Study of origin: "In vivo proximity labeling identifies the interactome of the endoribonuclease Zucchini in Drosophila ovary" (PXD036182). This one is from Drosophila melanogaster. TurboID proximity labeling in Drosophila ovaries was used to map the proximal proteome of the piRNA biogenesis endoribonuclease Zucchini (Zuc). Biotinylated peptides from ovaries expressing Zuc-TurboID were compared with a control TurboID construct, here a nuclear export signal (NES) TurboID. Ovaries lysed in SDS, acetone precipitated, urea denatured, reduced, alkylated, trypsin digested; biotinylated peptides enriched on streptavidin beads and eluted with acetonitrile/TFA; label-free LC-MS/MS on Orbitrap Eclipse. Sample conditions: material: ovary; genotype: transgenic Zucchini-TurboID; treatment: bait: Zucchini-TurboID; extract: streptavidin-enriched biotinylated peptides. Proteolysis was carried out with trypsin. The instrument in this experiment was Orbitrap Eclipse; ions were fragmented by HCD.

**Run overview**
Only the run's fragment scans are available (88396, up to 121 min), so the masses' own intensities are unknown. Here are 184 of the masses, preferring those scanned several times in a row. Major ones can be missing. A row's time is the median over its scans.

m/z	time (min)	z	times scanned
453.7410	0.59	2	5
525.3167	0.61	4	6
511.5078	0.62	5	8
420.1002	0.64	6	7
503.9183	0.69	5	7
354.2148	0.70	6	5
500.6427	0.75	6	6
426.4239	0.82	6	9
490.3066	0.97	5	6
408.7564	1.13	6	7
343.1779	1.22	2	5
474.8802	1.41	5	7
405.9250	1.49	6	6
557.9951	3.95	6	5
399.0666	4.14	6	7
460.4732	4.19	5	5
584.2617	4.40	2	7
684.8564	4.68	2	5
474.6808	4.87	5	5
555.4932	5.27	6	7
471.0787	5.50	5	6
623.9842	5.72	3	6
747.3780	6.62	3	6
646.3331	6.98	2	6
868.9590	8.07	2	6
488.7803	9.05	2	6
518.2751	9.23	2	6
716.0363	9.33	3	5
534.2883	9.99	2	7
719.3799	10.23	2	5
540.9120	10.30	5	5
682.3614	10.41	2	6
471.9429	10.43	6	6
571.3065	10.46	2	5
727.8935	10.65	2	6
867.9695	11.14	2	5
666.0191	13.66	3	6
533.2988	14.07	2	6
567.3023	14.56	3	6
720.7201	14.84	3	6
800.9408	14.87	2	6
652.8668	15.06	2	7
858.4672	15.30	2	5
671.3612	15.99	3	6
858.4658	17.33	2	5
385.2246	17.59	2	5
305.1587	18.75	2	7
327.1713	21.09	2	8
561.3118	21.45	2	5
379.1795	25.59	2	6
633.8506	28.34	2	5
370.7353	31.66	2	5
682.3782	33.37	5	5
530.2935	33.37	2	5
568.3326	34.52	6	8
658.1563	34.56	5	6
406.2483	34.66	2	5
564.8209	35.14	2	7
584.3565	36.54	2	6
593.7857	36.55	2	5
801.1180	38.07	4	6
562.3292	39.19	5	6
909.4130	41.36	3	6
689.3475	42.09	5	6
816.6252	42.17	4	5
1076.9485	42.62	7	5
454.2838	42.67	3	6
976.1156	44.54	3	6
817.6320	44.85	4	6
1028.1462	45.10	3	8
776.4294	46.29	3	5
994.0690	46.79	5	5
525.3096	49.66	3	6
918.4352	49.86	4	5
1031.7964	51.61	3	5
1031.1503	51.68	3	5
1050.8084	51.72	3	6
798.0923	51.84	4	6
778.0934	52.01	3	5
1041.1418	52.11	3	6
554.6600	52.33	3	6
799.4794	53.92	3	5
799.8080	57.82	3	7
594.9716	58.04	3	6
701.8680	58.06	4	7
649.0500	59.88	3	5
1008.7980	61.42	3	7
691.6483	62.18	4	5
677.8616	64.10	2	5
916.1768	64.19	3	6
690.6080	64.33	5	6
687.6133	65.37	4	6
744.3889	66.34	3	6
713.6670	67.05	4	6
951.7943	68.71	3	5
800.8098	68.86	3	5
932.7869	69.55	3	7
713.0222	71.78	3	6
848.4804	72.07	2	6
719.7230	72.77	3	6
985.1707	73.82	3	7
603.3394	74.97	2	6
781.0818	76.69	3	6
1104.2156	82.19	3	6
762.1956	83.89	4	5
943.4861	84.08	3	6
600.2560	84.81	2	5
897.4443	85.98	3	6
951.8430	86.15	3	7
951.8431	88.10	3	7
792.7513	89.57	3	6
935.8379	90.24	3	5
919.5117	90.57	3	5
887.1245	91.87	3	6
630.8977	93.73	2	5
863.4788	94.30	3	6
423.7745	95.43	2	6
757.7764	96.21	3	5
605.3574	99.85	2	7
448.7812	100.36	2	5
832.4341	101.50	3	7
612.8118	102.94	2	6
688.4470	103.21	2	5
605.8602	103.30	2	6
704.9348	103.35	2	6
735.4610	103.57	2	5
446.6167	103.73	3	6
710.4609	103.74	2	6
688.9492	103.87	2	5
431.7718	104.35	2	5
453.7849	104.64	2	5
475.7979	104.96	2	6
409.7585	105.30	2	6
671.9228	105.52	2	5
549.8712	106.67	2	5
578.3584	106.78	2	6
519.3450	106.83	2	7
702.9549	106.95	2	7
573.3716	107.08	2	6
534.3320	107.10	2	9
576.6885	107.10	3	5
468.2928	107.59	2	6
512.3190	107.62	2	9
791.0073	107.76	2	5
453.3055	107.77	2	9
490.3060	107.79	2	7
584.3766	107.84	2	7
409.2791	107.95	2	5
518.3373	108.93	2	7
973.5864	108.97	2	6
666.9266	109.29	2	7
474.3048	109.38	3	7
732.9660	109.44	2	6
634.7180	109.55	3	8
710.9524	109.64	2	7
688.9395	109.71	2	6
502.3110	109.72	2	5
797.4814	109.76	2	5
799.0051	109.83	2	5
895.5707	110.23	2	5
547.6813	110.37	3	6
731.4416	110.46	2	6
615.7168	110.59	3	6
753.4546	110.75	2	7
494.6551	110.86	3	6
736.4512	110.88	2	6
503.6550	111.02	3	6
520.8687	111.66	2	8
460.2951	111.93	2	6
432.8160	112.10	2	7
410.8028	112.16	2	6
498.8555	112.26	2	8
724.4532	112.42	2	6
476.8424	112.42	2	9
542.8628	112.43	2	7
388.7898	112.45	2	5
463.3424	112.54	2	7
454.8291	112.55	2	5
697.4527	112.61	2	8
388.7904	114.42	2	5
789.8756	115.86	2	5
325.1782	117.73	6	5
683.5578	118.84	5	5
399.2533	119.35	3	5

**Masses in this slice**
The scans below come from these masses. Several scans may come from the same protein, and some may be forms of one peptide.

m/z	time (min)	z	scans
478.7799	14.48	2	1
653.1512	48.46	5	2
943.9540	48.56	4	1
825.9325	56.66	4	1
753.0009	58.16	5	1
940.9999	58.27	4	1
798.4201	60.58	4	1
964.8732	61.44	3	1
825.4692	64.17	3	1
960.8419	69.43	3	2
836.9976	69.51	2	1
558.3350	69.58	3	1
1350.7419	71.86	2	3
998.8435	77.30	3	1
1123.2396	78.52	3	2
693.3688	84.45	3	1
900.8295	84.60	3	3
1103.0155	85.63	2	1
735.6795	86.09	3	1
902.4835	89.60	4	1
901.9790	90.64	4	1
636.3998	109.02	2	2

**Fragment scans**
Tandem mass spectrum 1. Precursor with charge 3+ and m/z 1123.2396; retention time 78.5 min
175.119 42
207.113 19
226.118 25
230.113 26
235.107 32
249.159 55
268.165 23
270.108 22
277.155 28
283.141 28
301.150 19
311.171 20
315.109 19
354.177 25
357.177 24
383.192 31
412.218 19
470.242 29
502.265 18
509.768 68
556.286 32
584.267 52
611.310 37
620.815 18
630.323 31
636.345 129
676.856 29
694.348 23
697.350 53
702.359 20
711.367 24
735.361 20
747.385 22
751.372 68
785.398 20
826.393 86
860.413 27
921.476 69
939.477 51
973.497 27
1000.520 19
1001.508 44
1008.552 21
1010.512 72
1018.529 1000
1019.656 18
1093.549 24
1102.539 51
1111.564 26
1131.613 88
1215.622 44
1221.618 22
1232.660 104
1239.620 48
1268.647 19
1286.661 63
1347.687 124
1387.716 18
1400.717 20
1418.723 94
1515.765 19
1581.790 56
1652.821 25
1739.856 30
First choice: YLPGAGATEIELATQLSAYADTLPGLDQYAVR (99%)
Assigned peaks: y(1) 175.119, y(5) 636.345, y(6) 751.372, y(8) 921.476, y(9) 1018.529, y(9)++ 509.768, y(10) 1131.613, y(11) 1232.660, y(12) 1347.687, y(13) 1418.723, y(14) 1581.790, y(15) 1652.821, y(16) 1739.856, b(2) 277.155, b(5) 502.265, b(7) 630.323, b(9) 860.413, b(10) 973.497, b(11) 1102.539, b(12) 1215.622, b(13) 1286.661, b(14) 1387.716, b(15) 1515.765, y(9)-H2O 1000.520, y(9)-NH3 1001.508, y(13)-H2O 1400.717, b(13)-H2O 1268.647, a(2) 249.159, AY-CO internal 207.113, PGA internal 226.118, TQ internal 230.113, AY internal 235.107, LPG internal 268.165, PGAG internal 283.141, ATQ internal 301.150, PGAGA internal 354.177, LDQ internal 357.177, PGLD internal 383.192

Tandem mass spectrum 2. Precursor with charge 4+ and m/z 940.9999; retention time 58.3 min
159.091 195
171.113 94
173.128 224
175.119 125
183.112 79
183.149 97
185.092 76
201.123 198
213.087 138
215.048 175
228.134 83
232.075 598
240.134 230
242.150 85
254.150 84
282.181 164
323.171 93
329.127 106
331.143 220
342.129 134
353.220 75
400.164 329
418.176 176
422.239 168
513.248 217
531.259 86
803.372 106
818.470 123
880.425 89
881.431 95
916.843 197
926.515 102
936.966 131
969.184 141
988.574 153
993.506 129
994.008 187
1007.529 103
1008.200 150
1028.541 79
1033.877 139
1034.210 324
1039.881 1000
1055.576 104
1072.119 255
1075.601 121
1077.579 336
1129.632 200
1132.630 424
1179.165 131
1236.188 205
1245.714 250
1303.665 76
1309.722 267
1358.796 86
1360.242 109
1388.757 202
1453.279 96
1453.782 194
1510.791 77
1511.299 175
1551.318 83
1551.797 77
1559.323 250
First choice: AC[Carbamidomethyl]VSILPDEGTFNVDNIRIC[Carbamidomethyl]KILGSGLTKSEVVR (99%)
Assigned peaks: y(1) 175.119, y(7) 818.470, y(9) 988.574, y(10) 1075.601, y(11) 1132.630, y(12) 1245.714, y(13) 1358.796, y(19)++ 1072.119, y(20)++ 1129.632, y(21)++ 1179.165, y(22)++ 1236.188, y(23)++ 1309.722, y(24)++ 1360.242, y(25)++ 1388.757, y(26)++ 1453.279, y(26)+++ 969.184, y(27)++ 1510.791, y(27)+++ 1007.529, y(28)++ 1559.323, y(28)+++ 1039.881, y(29)+++ 1077.579, b(2) 232.075, b(3) 331.143, b(4) 418.176, b(5) 531.259, b(4)-H2O 400.164, b(5)-H2O 513.248, LG internal 171.113, SI-CO internal 173.128, SI-H2O internal 183.112, PD-CO internal 185.092, SI internal 201.123, PD internal 213.087, NI internal 228.134, PDE internal 342.129, y(26)++ iso1 1453.782, y(27)++ iso1 1511.299

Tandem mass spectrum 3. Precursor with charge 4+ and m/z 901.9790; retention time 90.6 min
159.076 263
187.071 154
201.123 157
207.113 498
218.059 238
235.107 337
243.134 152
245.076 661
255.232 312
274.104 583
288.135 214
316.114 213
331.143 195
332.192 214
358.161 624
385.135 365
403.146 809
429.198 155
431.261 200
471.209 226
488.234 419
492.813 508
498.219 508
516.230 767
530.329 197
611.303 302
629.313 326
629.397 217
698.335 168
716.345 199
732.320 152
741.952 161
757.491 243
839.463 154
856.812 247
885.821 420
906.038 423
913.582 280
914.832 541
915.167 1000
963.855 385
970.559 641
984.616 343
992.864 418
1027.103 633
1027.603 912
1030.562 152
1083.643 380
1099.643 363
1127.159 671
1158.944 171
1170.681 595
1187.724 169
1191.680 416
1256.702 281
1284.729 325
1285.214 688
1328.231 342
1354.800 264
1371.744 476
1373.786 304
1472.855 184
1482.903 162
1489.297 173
First choice: SADELLSFSSGEESLLESQIKAIADAGVKVVVAGGK (99%)
Assigned peaks: y(4) 332.192, y(5) 431.261, y(6) 530.329, y(7) 629.397, y(8) 757.491, y(10) 913.582, y(11) 984.616, y(11)++ 492.813, y(12) 1099.643, y(13) 1170.681, y(15) 1354.800, y(16) 1482.903, y(16)++ 741.952, y(19)++ 906.038, y(20)++ 970.559, y(21)++ 1027.103, y(22)++ 1083.643, y(23)++ 1127.159, y(24)++ 1191.680, y(26)+++ 856.812, y(27)++ 1328.231, y(27)+++ 885.821, y(28)++ 1371.744, y(28)+++ 914.832, y(29)+++ 963.855, y(30)+++ 992.864, y(31)+++ 1030.562, b(2) 159.076, b(3) 274.104, b(4) 403.146, b(5) 516.230, b(6) 629.313, b(7) 716.345, b(4)-H2O 385.135, b(5)-H2O 498.219, b(6)-H2O 611.303, b(7)-H2O 698.335, a(5) 488.234, AD internal 187.071, LS internal 201.123, SF-CO internal 207.113, SF internal 235.107, EL internal 243.134, DE internal 245.076, ADE internal 316.114, DEL internal 358.161, ADEL internal 429.198, y(28)+++ iso1 915.167, y(21)++ iso1 1027.603

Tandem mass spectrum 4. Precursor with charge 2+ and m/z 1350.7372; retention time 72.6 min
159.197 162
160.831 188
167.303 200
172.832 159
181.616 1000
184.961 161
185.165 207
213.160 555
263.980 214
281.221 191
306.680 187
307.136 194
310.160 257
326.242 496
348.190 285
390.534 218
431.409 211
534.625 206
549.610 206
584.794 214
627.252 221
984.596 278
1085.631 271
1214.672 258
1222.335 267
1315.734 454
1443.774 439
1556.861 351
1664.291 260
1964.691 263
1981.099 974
First choice: IVIFSC[Carbamidomethyl]PVDIIQTETK[Biotin]GTVLIK (35%)
Assigned peaks: y(7) 984.596, y(8) 1085.631, y(9) 1214.672, y(10) 1315.734, y(11) 1443.774, y(12) 1556.861, y(16) 1981.099, b(2) 213.160, b(3) 326.242, a(2) 185.165, IFS internal 348.190

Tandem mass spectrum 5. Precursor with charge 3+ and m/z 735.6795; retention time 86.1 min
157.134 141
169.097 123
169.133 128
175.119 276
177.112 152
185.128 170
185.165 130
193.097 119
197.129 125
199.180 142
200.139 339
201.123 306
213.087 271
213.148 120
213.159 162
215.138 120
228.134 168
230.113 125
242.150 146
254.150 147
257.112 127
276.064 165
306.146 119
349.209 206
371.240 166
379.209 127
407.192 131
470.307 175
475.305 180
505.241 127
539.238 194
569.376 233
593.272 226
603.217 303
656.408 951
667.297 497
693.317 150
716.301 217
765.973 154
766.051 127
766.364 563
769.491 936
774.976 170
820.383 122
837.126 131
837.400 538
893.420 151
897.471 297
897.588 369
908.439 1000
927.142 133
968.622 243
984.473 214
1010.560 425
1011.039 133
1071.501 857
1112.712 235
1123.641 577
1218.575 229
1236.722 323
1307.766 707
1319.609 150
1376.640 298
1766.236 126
First choice: DC[Carbamidomethyl]GGAAAILGTFYAAVQC[Carbamidomethyl]GFR (99%)
Assigned peaks: y(1) 175.119, y(3) 379.209, y(4) 539.238, y(5) 667.297, y(6) 766.364, y(7) 837.400, y(8) 908.439, y(9) 1071.501, y(10) 1218.575, y(11) 1319.609, y(12) 1376.640, b(2) 276.064, b(7) 603.217, b(8) 716.301, y(7)-NH3 820.383, AAV internal 242.150, GTF internal 306.146

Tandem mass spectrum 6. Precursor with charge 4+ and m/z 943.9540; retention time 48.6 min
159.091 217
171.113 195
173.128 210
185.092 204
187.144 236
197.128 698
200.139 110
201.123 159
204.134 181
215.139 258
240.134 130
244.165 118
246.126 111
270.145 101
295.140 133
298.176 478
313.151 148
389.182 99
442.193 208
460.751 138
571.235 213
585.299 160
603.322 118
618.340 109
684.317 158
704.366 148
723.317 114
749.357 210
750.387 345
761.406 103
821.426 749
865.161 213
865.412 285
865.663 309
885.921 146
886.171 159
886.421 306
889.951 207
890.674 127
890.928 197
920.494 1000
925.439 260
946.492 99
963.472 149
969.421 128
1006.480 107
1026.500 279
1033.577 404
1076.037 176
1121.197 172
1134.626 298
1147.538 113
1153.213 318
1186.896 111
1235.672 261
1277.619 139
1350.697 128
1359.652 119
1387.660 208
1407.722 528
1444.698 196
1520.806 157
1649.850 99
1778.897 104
First choice: ITTPSQEELGYC[Carbamidomethyl]DKVC[Carbamidomethyl]IEELGDTTIVAFRNEGK (99%)
Assigned peaks: y(2) 204.134, y(5) 603.322, y(6) 750.387, y(7) 821.426, y(8) 920.494, y(8)++ 460.751, y(9) 1033.577, y(10) 1134.626, y(11) 1235.672, y(11)++ 618.340, y(12) 1350.697, y(13) 1407.722, y(13)++ 704.366, y(14) 1520.806, y(15) 1649.850, y(16) 1778.897, y(16)++ 889.951, y(17)++ 946.492, y(18)++ 1026.500, y(19)++ 1076.037, y(22)++ 1277.619, y(24)++ 1387.660, y(24)+++ 925.439, y(30)+++ 1153.213, y(30)++++ 865.161, y(31)+++ 1186.896, b(2) 215.139, b(8) 886.421, b(2)-H2O 197.128, b(3)-H2O 298.176, a(2) 187.144, LG internal 171.113, PS internal 185.092, PSQ-H2O internal 295.140, PSQ internal 313.151, PSQE internal 442.193, PSQEE internal 571.235, PSQEEL internal 684.317, y(30)++++ iso1 865.412, y(30)++++ iso2 865.663

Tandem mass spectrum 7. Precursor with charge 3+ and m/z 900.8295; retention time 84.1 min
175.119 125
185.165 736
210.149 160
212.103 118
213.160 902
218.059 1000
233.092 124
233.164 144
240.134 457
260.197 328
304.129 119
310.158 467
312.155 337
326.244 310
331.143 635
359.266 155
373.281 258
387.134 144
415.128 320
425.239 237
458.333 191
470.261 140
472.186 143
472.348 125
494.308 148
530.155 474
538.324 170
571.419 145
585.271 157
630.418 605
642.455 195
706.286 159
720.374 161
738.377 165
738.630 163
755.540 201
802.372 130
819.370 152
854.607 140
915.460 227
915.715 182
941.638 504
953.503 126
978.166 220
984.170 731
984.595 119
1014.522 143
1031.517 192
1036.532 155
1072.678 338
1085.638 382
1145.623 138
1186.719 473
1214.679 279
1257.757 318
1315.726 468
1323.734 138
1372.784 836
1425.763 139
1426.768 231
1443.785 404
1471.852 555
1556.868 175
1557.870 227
First choice: IVIFSC[Carbamidomethyl]PVDIIQTETK[Biotin]GTVLIK (90%)
Assigned peaks: y(2) 260.197, y(3) 373.281, y(4) 472.348, y(6) 630.418, y(7) 984.595, y(8) 1085.638, y(9) 1214.679, y(10) 1315.726, y(11) 1443.785, y(12) 1556.868, b(2) 213.160, b(3) 326.244, b(6) 720.374, b(9) 1031.517, y(11)-H2O 1425.763, y(11)-NH3 1426.768, a(2) 185.165, PVD internal 312.155, PVDI internal 425.239, DIIQ internal 470.261, C[Carbamidomethyl]PVD internal 472.186, PVDII internal 538.324, ETK[Biotin] internal 585.271, y(12) iso1 1557.870

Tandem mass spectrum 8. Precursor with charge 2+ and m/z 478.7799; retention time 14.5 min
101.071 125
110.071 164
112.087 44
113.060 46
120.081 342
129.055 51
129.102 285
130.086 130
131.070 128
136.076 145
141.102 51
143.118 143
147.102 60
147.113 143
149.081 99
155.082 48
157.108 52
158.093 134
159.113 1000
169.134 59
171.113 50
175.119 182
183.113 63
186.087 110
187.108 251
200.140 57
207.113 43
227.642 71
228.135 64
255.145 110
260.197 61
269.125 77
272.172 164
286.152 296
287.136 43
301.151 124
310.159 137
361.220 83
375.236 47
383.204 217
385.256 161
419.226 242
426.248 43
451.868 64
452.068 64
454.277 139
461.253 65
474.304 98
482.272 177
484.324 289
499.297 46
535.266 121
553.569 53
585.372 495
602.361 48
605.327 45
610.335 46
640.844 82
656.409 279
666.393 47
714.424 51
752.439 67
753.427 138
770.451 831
First choice: SVNATVLPR (99%)
Assigned peaks: y(1) 175.119, y(2) 272.172, y(3) 385.256, y(4) 484.324, y(5) 585.372, y(6) 656.409, y(7) 770.451, b(2) 187.108, b(3) 301.151, y(1)-H2O 157.108, y(1)-NH3 158.093, y(2)-NH3 255.145, y(7)-H2O 752.439, y(7)-NH3 753.427, a(2) 159.113, NA internal 186.087, NAT-H2O internal 269.125, NAT internal 287.136, imm. R-NH3 112.087

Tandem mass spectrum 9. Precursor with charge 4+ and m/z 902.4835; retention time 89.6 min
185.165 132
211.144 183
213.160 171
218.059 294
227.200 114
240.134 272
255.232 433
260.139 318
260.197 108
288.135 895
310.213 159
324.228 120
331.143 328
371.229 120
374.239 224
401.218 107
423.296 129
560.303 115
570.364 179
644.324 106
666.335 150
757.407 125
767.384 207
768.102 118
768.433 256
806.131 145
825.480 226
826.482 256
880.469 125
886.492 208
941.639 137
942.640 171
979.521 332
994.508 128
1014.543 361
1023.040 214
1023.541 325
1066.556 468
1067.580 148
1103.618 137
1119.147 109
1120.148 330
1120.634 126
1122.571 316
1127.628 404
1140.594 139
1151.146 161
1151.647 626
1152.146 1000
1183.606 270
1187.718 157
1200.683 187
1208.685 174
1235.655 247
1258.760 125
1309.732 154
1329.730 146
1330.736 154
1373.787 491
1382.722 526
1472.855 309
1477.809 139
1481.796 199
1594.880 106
First choice: GTVLIKSADELLSFSSGEESLLESQIKAIADAGVK isolated at M+1 (90%)
Assigned peaks: y(4) 374.239, y(6) 560.303, y(12) 1200.683, y(13) 1329.730, y(17)++ 886.492, y(19)++ 979.521, y(20)++ 1023.040, y(21)++ 1066.556, y(23)++ 1183.606, b(4) 371.229, b(10) 1014.543, b(11) 1127.628, b(3)-H2O 240.134, b(13)-H2O 1309.732, y(20)++ iso1 1023.541, y(13) iso1 1330.736

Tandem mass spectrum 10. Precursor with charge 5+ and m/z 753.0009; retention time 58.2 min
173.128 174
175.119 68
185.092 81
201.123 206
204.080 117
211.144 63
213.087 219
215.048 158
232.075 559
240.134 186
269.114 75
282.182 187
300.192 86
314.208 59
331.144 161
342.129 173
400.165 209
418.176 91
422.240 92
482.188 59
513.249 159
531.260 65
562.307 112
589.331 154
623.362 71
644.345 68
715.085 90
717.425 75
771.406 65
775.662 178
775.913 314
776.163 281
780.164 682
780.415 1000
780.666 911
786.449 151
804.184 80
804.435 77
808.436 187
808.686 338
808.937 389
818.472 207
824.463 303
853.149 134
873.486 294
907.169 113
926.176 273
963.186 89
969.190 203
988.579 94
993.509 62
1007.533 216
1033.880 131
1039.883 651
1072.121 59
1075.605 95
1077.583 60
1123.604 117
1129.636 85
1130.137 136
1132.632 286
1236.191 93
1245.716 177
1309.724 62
Same neutral mass as scan 2, at another charge and at about the same time. Shared peaks include scan 2's y(19)++, y(20)++, y(22)++, y(23)++, y(26)+++, y(27)+++, y(28)+++ and y(29)+++.
First choice: AC[Carbamidomethyl]VSILPDEGTFNVDNIRIC[Carbamidomethyl]KILGSGLTKSEVVR (99%)
Assigned peaks: y(1) 175.119, y(5) 589.331, y(6) 717.425, y(7) 818.472, y(9) 988.579, y(10) 1075.605, y(11) 1132.632, y(12) 1245.716, y(12)++ 623.362, y(19)++ 1072.121, y(19)+++ 715.085, y(20)++ 1129.636, y(21)+++ 786.449, y(22)++ 1236.191, y(22)+++ 824.463, y(23)++ 1309.724, y(23)+++ 873.486, y(24)+++ 907.169, y(25)+++ 926.176, y(26)+++ 969.190, y(27)+++ 1007.533, y(28)+++ 1039.883, y(29)+++ 1077.583, b(2) 232.075, b(3) 331.144, b(4) 418.176, b(5) 531.260, b(6) 644.345, b(4)-H2O 400.165, b(5)-H2O 513.249, a(2) 204.080, SI-CO internal 173.128, PD-CO internal 185.092, SI internal 201.123, LP internal 211.144, PD internal 213.087, VSI-H2O internal 282.182, VSI internal 300.192, SIL internal 314.208, PDE internal 342.129, y(20)++ iso1 1130.137

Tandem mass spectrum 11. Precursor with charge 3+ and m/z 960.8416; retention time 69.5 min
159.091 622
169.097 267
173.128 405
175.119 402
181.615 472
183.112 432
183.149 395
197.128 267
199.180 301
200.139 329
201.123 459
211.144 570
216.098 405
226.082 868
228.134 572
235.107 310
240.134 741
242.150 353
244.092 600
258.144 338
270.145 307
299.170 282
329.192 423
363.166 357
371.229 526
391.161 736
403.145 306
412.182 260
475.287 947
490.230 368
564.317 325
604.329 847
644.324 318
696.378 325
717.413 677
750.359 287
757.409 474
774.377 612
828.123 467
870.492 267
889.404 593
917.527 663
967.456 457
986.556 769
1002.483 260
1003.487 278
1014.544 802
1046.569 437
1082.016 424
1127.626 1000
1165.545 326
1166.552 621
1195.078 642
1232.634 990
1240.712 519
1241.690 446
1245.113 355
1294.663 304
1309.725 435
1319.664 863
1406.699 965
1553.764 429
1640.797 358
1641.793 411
First choice: GTVLIKSADELLSFSSGEESLLESQIK (99%)
Assigned peaks: y(4) 475.287, y(5) 604.329, y(6) 717.413, y(8) 917.527, y(9) 1046.569, y(11) 1232.634, y(12) 1319.664, y(13) 1406.699, y(14) 1553.764, y(15) 1640.797, b(3) 258.144, b(4) 371.229, b(10) 1014.544, b(11) 1127.626, b(11)++ 564.317, b(12) 1240.712, b(3)-H2O 240.134, b(13)-H2O 1309.725, a(10) 986.556, SADE internal 403.145, y(15) iso1 1641.793

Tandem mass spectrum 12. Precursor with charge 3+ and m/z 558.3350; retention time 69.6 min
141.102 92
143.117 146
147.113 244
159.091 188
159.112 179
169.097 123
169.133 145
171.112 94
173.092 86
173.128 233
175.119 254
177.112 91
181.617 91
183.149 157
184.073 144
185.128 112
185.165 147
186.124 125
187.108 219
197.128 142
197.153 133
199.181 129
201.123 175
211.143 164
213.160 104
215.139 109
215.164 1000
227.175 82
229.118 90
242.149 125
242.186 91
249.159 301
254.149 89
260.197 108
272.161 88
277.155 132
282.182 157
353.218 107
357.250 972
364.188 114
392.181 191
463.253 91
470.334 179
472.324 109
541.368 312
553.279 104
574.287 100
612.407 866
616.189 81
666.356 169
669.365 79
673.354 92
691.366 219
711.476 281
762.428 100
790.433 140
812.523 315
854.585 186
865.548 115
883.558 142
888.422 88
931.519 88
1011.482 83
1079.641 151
First choice: VSLYLDVATVAALPLK (99%)
Assigned peaks: y(1) 147.113, y(2) 260.197, y(3) 357.250, y(4) 470.334, y(5) 541.368, y(6) 612.407, y(7) 711.476, y(8) 812.523, y(9) 883.558, b(2) 187.108, b(4) 463.253, b(6) 691.366, b(7) 790.433, y(2)-H2O 242.186, y(9)-H2O 865.548, y(11)-H2O 1079.641, b(2)-H2O 169.097, b(3)-H2O 282.182, b(6)-H2O 673.354, a(2) 159.112, VA-CO internal 143.117, VA internal 171.112, AT internal 173.092, SL-CO internal 173.128, LP-CO internal 183.149, AL internal 185.128, SL internal 201.123, LP internal 211.143, LD internal 229.118, VAA internal 242.149, LY-CO internal 249.159, VAT-H2O internal 254.149, VAT internal 272.161, LY internal 277.155, AALP internal 353.218, SLY internal 364.188, YLD internal 392.181

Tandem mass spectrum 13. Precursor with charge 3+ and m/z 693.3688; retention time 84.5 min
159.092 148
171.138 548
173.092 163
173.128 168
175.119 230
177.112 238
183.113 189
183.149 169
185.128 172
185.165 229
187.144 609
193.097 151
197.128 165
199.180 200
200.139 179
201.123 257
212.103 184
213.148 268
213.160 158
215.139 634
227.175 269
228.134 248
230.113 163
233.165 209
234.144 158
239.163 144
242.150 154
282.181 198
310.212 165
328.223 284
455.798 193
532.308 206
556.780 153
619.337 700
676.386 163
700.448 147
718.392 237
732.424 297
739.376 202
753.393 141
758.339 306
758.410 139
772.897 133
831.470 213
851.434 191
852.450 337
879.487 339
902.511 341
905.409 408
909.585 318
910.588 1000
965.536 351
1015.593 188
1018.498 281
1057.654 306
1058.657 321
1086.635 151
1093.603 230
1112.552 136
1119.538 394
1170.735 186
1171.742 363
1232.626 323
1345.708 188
First choice: ATGYGVALLLTLFGGH[Carbamidomethyl]TDSK (35%)
Assigned peaks: y(2) 234.144, y(7) 758.339, y(8) 905.409, y(9) 1018.498, y(10) 1119.538, y(11) 1232.626, y(12) 1345.708, b(2) 173.092, b(3) 230.113, b(3)-H2O 212.103

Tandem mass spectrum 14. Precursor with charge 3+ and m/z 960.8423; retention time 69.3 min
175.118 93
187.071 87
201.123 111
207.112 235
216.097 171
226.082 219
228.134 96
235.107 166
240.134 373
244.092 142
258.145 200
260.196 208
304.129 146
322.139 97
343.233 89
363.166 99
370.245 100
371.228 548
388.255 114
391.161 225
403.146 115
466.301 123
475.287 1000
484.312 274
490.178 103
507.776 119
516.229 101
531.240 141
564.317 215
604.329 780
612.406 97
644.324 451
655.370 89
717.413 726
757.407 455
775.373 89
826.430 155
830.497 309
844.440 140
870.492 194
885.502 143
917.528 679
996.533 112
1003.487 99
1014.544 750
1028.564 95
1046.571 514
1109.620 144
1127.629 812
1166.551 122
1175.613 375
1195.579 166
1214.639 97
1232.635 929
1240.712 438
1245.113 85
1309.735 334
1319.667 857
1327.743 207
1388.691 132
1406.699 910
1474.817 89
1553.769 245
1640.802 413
The same precursor as scan 11 and at about the same time. Shared peaks include scan 11's y(6), y(8), y(9), y(11), y(12), y(13), y(14) and y(15).
First choice: GTVLIKSADELLSFSSGEESLLESQIK (99%)
Assigned peaks: y(2) 260.196, y(3) 388.255, y(4) 475.287, y(5) 604.329, y(6) 717.413, y(7) 830.497, y(8) 917.528, y(9) 1046.571, y(10) 1175.613, y(11) 1232.635, y(12) 1319.667, y(13) 1406.699, y(14) 1553.769, y(15) 1640.802, b(3) 258.145, b(4) 371.228, b(5) 484.312, b(6) 612.406, b(9) 885.502, b(10) 1014.544, b(10)++ 507.776, b(11) 1127.629, b(11)++ 564.317, b(12) 1240.712, b(13) 1327.743, b(14) 1474.817, y(3)-H2O 370.245, y(9)-H2O 1028.564, y(13)-H2O 1388.691, b(3)-H2O 240.134, b(5)-H2O 466.301, b(10)-H2O 996.533, b(11)-H2O 1109.620, b(13)-H2O 1309.735, b(13)-H2O++ 655.370, b(17)-H2O++ 844.440, a(4) 343.233, AD internal 187.071, TV internal 201.123, SF-CO internal 207.112, SQ internal 216.097, SF internal 235.107, SFS-H2O internal 304.129, SFS internal 322.139, SADE internal 403.146

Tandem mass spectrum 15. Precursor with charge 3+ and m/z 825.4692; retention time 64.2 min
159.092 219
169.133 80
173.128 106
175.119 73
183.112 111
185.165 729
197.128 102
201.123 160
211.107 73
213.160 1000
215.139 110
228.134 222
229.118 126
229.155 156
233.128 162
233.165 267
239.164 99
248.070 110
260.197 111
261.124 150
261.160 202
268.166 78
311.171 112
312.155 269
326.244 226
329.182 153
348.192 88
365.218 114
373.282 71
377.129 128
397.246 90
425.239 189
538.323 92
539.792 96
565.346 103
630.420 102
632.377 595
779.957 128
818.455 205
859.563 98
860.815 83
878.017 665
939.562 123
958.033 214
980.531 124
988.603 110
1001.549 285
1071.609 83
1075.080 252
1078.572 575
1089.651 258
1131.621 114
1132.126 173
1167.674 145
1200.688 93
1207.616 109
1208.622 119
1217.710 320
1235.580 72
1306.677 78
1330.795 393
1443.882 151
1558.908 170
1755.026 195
Against scan 7, this peptide measures about 226.08 Da lighter. Shared peaks include that scan's b(2), b(3), y(2), y(3) and y(6). Moved by the same mass: that scan's y(8) to 859.563, y(9) to 988.603, y(10) to 1089.651, y(11) to 1217.710, y(12) to 1330.795.
First choice: IVIFSC[Carbamidomethyl]PVDIIQTETKGTVLIK (99%)
Assigned peaks: y(2) 260.197, y(3) 373.282, y(6) 630.420, y(8) 859.563, y(9) 988.603, y(10) 1089.651, y(11) 1217.710, y(12) 1330.795, y(13) 1443.882, y(14) 1558.908, y(14)++ 779.957, y(16) 1755.026, y(16)++ 878.017, y(17)++ 958.033, y(18)++ 1001.549, y(19)++ 1075.080, y(20)++ 1131.621, b(2) 213.160, b(3) 326.244, y(11)-NH3 1200.688, a(2) 185.165, PV-CO internal 169.133, TV-CO internal 173.128, TV-H2O internal 183.112, PV internal 197.128, TV internal 201.123, DI internal 229.118, IF-CO internal 233.165, SC[Carbamidomethyl] internal 248.070, IF internal 261.160, PVD internal 312.155, IFS internal 348.192, PVDI internal 425.239, PVDII internal 538.323, y(20)++ iso1 1132.126
Probable second peptide in the scan: INTILKAANVEVEPYWPGLFAK (3+), giving b(2) 228.134, b(3) 329.182, y(3) 365.218, y(6) 632.377, y(7) 818.455, b(9) 939.562, y(9) 1078.572, b(11) 1167.674, y(10) 1207.616, y(11) 1306.677

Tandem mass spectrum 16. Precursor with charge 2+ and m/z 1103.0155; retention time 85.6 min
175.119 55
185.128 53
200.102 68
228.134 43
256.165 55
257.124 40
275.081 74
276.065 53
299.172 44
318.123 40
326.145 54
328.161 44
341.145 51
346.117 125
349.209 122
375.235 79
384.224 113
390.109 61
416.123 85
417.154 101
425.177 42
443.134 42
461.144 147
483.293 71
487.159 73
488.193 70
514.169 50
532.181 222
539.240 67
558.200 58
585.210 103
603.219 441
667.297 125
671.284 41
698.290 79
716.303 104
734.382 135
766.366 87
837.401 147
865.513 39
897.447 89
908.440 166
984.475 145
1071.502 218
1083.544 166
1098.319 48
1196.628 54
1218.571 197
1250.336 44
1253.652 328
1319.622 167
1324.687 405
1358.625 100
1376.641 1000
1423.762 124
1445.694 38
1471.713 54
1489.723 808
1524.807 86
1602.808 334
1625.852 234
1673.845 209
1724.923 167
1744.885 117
The same neutral mass as scan 5, at another charge and at about the same time. Shared peaks include scan 5's y(5), y(6), y(7), y(8), y(9), y(10), y(11) and y(12).
First choice: DC[Carbamidomethyl]GGAAAILGTFYAAVQC[Carbamidomethyl]GFR (99%)
Assigned peaks: y(1) 175.119, y(4) 539.240, y(5) 667.297, y(6) 766.366, y(7) 837.401, y(8) 908.440, y(9) 1071.502, y(10) 1218.571, y(11) 1319.622, y(12) 1376.641, y(13) 1489.723, y(14) 1602.808, y(15) 1673.845, y(16) 1744.885, b(2) 276.065, b(4) 390.109, b(5) 461.144, b(6) 532.181, b(7) 603.219, b(8) 716.303, y(12)-H2O 1358.625, y(13)-H2O 1471.713, b(5)-H2O 443.134, b(6)-H2O 514.169, b(7)-H2O 585.210, b(8)-H2O 698.290, AI internal 185.128, GAA internal 200.102, VQ internal 228.134, AAI internal 256.165, GGAA internal 257.124, C[Carbamidomethyl]GG internal 275.081, AVQ internal 299.172, QC[Carbamidomethyl]G internal 346.117

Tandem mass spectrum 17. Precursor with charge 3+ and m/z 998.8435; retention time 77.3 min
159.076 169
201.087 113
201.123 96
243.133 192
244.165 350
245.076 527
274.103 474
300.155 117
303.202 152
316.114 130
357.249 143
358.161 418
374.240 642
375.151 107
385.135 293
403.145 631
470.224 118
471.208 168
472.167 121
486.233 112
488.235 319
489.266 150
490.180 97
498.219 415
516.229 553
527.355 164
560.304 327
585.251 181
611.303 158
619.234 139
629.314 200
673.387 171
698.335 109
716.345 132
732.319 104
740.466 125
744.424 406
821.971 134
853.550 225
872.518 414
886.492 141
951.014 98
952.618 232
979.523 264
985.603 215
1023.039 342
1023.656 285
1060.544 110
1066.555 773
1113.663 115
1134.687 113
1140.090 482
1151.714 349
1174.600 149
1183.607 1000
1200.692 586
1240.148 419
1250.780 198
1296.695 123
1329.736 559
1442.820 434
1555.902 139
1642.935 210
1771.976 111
Against scan 3, this peptide measures about 610.38 Da lighter. The peaks in common include that scan's b(2), b(3), b(4), b(5), b(6) and b(7). Moved by the same mass: scan 3's y(10) to 303.202 (y(3) here), y(11) to 374.240 (y(4) here), y(12) to 489.266 (y(5) here), y(13) to 560.304 (y(6) here), y(15) to 744.424 (y(8) here).
First choice: SADELLSFSSGEESLLESQIKAIADAGVK (99%)
Assigned peaks: y(3) 303.202, y(4) 374.240, y(5) 489.266, y(6) 560.304, y(7) 673.387, y(8) 744.424, y(9) 872.518, y(10) 985.603, y(11) 1113.663, y(12) 1200.692, y(13) 1329.736, y(14) 1442.820, y(15) 1555.902, y(16) 1642.935, y(16)++ 821.971, y(17) 1771.976, y(17)++ 886.492, y(18)++ 951.014, y(19)++ 979.523, y(20)++ 1023.039, y(21)++ 1066.555, y(22)++ 1140.090, y(23)++ 1183.607, y(24)++ 1240.148, y(25)++ 1296.695, b(2) 159.076, b(3) 274.103, b(4) 403.145, b(5) 516.229, b(6) 629.314, b(7) 716.345, y(23)-H2O++ 1174.600, b(4)-H2O 385.135, b(5)-H2O 498.219, b(6)-H2O 611.303, b(7)-H2O 698.335, a(4) 375.151, a(5) 488.235, LS internal 201.123, EL internal 243.133, DE internal 245.076, ADE internal 316.114, DEL internal 358.161
Probable second peptide in the scan: EAVWFLSNITAGNQSQVQAVINVGLLPK (3+), giving b(2) 201.087, y(2) 244.165, b(3) 300.155, y(3) 357.249, b(4) 486.233, y(5) 527.355, y(7) 740.466, y(8) 853.550, y(9) 952.618, y(10) 1023.656, b(9) 1060.544, y(11) 1151.714, y(12) 1250.780

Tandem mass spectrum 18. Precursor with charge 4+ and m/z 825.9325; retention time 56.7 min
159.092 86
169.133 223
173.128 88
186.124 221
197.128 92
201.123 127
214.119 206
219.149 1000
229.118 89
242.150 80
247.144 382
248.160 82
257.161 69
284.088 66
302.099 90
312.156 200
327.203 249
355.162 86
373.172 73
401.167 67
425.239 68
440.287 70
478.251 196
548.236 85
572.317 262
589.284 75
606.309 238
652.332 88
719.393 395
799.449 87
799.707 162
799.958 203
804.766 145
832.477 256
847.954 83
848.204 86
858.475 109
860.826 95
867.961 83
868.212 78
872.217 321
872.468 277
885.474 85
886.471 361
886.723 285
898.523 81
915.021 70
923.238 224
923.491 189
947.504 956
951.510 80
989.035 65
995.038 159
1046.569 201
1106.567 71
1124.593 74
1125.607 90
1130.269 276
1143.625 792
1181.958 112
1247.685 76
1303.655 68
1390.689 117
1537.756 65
First choice: FVEGDVTYAEKAKIVIFSC[Carbamidomethyl]PVDIIQTETK (99%)
Assigned peaks: y(2) 248.160, y(4) 478.251, y(5) 606.309, y(6) 719.393, y(7) 832.477, y(8) 947.504, y(9) 1046.569, y(10) 1143.625, y(10)++ 572.317, y(11) 1303.655, y(11)++ 652.332, y(12) 1390.689, y(13) 1537.756, y(23)+++ 885.474, b(2) 247.144, b(5) 548.236, y(5)-NH3 589.284, y(10)-H2O 1125.607, y(16)-NH3++ 923.491, a(2) 219.149, PV-CO internal 169.133, VT-CO internal 173.128, PV internal 197.128, VT internal 201.123, VE internal 229.118, IQ internal 242.150, EGD-H2O internal 284.088, EGD internal 302.099, PVD internal 312.156, GDVT internal 373.172, VEGD internal 401.167, PVDI internal 425.239

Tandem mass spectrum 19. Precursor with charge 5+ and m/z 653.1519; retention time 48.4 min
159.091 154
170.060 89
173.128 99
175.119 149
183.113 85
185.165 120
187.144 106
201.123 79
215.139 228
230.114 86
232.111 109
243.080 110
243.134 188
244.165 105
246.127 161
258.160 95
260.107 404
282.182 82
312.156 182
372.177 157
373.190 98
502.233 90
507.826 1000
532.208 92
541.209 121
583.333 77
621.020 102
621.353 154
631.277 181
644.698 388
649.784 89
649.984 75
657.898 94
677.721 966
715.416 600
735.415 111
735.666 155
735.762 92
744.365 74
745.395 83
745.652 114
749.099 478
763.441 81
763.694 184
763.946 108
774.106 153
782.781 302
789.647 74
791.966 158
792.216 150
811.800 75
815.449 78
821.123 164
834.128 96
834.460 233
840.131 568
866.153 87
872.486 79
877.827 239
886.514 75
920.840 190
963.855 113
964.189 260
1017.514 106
First choice: VC[Carbamidomethyl]IEELGDTTIVAFRNEGKDSRIATVVIR (99%)
Assigned peaks: y(1) 175.119, y(9)++ 507.826, y(12)++ 657.898, y(16)+++ 621.020, y(17)+++ 644.698, y(18)+++ 677.721, y(19)+++ 715.416, y(20)+++ 749.099, y(21)+++ 782.781, y(22)+++ 821.123, y(23)+++ 840.131, y(24)+++ 877.827, y(25)+++ 920.840, y(26)+++ 963.855, b(2) 260.107, b(3) 373.190, b(4) 502.233, b(5) 631.277, b(6) 744.365, a(2) 232.111, TV-CO internal 173.128, TV-H2O internal 183.113, TI-CO internal 187.144, TV internal 201.123, TI internal 215.139, IE internal 243.134, IEE internal 372.177, C[Carbamidomethyl]IEE internal 532.208, y(16)+++ iso1 621.353, y(26)+++ iso1 964.189

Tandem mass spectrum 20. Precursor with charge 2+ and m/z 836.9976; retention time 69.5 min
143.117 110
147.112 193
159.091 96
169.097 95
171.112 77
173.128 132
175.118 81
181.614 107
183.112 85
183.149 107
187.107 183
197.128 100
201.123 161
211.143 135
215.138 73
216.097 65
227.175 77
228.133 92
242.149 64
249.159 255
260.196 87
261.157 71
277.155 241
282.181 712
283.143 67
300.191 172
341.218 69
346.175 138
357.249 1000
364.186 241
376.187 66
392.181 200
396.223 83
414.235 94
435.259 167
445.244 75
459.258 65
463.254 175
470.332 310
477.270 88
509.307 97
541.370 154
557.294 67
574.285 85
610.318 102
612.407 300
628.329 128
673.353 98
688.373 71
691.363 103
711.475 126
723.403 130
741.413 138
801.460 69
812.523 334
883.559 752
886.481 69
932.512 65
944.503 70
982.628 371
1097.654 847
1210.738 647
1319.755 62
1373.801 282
Same neutral mass as scan 12, at another charge and at about the same time. Recurring here: that scan's y(2), y(3), y(4), y(5), y(6), y(7), y(8) and y(9).
First choice: VSLYLDVATVAALPLK (99%)
Assigned peaks: y(1) 147.112, y(2) 260.196, y(3) 357.249, y(4) 470.332, y(5) 541.370, y(6) 612.407, y(7) 711.475, y(8) 812.523, y(9) 883.559, y(10) 982.628, y(11) 1097.654, y(12) 1210.738, y(13) 1373.801, b(2) 187.107, b(3) 300.191, b(4) 463.254, b(6) 691.363, b(2)-H2O 169.097, b(3)-H2O 282.181, b(4)-H2O 445.244, b(6)-H2O 673.353, b(9)-H2O 944.503, a(4) 435.259, VA-CO internal 143.117, VA internal 171.112, SL-CO internal 173.128, SL-H2O internal 183.112, LP-CO internal 183.149, SL internal 201.123, LP internal 211.143, VAA internal 242.149, LY-CO internal 249.159, LY internal 277.155, SLY-H2O internal 346.175, SLY internal 364.186, YLD internal 392.181, SLYL internal 477.270

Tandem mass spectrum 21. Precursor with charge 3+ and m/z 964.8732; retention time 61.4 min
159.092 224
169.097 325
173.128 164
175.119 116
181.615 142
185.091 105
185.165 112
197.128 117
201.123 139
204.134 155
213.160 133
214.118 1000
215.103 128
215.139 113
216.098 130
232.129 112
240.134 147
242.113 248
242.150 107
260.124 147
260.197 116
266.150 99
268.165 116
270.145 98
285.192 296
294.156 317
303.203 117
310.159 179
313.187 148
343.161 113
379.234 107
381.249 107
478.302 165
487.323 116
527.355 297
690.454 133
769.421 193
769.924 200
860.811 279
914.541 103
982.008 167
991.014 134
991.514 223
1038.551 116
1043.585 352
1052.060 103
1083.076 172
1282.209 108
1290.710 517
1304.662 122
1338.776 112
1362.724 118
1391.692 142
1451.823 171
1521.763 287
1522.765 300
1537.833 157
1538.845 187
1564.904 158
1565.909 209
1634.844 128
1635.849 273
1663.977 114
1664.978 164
First choice: AAAVPPALVVLSHEPK[Biotin]GAQETIALVGK (25%)
Assigned peaks: y(2) 204.134, y(3) 303.203, y(5) 487.323, y(13) 1537.833, y(13)++ 769.421, y(18)++ 1052.060, y(23)++ 1290.710, b(3) 214.118, b(4) 313.187, y(3)-H2O 285.192, y(23)-NH3++ 1282.209, AAV internal 242.150, PPA internal 266.150, AVP internal 268.165, PPAL internal 379.234, PALV internal 381.249, PPALV internal 478.302, y(13)++ iso1 769.924, y(13) iso1 1538.845

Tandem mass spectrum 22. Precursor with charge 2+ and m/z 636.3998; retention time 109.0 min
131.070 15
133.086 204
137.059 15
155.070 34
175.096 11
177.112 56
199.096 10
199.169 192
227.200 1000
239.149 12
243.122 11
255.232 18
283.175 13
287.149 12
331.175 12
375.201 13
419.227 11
First choice: not identified

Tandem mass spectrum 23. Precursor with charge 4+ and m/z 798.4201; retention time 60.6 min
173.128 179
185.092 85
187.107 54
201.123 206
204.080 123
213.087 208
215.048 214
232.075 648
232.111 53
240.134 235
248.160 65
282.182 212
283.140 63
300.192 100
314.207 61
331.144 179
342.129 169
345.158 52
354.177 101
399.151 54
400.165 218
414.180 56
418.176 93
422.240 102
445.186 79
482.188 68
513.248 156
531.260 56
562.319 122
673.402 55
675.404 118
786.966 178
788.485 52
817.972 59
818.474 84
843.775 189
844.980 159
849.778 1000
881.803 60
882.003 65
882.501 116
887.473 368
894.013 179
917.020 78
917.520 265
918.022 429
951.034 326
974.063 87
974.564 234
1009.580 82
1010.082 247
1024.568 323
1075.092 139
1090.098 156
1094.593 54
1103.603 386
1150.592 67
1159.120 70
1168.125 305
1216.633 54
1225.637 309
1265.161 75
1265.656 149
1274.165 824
Relative to scan 10, the neutral mass is about 570.32 Da lighter. Recurring here: that scan's b(2), b(3), b(4) and b(5). Moved by the same mass, divided by the ion's charge: scan 10's y(7) to 248.160 (y(2) here), y(11) to 562.319 (y(6) here), y(12) to 675.404 (y(7) here), y(19)++ to 786.966 (y(14)++ here), y(22)++ to 951.034 (y(17)++ here).
First choice: AC[Carbamidomethyl]VSILPDEGTFNVDNIRIC[Carbamidomethyl]KILGSGLTK (99%)
Assigned peaks: y(2) 248.160, y(6) 562.319, y(7) 675.404, y(8) 788.485, y(12)++ 673.402, y(14)++ 786.966, y(16)++ 894.013, y(17)++ 951.034, y(18)++ 1024.568, y(19)++ 1075.092, y(20)++ 1103.603, y(21)++ 1168.125, y(22)++ 1225.637, y(23)++ 1274.165, y(23)+++ 849.778, y(24)+++ 887.473, b(2) 232.075, b(3) 331.144, b(4) 418.176, b(5) 531.260, y(4)-NH3++ 201.123, y(20)-H2O++ 1094.593, y(21)-H2O++ 1159.120, y(22)-H2O++ 1216.633, y(23)-H2O++ 1265.161, y(23)-NH3++ 1265.656, b(4)-H2O 400.165, b(5)-H2O 513.248, a(2) 204.080, PD-CO internal 185.092, VS internal 187.107, PD internal 213.087, VSI-H2O internal 282.182, VSI internal 300.192, SIL internal 314.207, PDE internal 342.129, PDEG internal 399.151

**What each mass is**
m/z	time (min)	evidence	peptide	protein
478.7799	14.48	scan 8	SVNATVLPR	CCT8
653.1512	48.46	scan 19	VC[Carbamidomethyl]IEELGDTTIVAFRNEGKDSRIATVVIR	CCT8
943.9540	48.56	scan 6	ITTPSQEELGYC[Carbamidomethyl]DKVC[Carbamidomethyl]IEELGDTTIVAFRNEGK	CCT8
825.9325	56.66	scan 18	FVEGDVTYAEKAKIVIFSC[Carbamidomethyl]PVDIIQTETK	CCT8
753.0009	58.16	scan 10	AC[Carbamidomethyl]VSILPDEGTFNVDNIRIC[Carbamidomethyl]KILGSGLTKSEVVR	CCT8
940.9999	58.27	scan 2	AC[Carbamidomethyl]VSILPDEGTFNVDNIRIC[Carbamidomethyl]KILGSGLTKSEVVR	CCT8
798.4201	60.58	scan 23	AC[Carbamidomethyl]VSILPDEGTFNVDNIRIC[Carbamidomethyl]KILGSGLTK	CCT8
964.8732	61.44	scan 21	AAAVPPALVVLSHEPK[Biotin]GAQETIALVGK (only a guess)	grsm, if the peptide is right
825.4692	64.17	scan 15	IVIFSC[Carbamidomethyl]PVDIIQTETKGTVLIK	CCT8
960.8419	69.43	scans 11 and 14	GTVLIKSADELLSFSSGEESLLESQIK	CCT8
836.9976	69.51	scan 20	VSLYLDVATVAALPLK	grsm
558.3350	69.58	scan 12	VSLYLDVATVAALPLK	grsm
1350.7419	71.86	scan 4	IVIFSC[Carbamidomethyl]PVDIIQTETK[Biotin]GTVLIK (only a guess)	CCT8, if the peptide is right
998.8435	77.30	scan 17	SADELLSFSSGEESLLESQIKAIADAGVK	CCT8
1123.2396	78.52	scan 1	YLPGAGATEIELATQLSAYADTLPGLDQYAVR	CCT8
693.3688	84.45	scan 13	ATGYGVALLLTLFGGH[Carbamidomethyl]TDSK (only a guess)	grsm, if the peptide is right
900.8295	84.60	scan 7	IVIFSC[Carbamidomethyl]PVDIIQTETK[Biotin]GTVLIK	CCT8
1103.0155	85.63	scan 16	DC[Carbamidomethyl]GGAAAILGTFYAAVQC[Carbamidomethyl]GFR	grsm
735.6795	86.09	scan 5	DC[Carbamidomethyl]GGAAAILGTFYAAVQC[Carbamidomethyl]GFR	grsm
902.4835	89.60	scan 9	GTVLIKSADELLSFSSGEESLLESQIKAIADAGVK isolated at M+1	CCT8
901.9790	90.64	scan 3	SADELLSFSSGEESLLESQIKAIADAGVKVVVAGGK	CCT8
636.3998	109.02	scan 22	unlabelled	-

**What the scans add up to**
- Scans 1, 2, 3, 6, 7, 8, 9, 10, 11, 14, 15, 17, 18, 19 and 23: 12 peptides of T-complex protein 1 subunit theta (CCT8, Q7K3J0). These scans cover residues 186-219, 226-296, 327-378 and 408-439 of its 546 residues. Scan 4 may belong here too.
- Scans 5, 12, 16 and 20: 2 peptides of AT31511p (grsm, Q8IH82). These scans cover residues 188-203 and 424-444 of its 655 residues. Scans 13 and 21 may belong here too.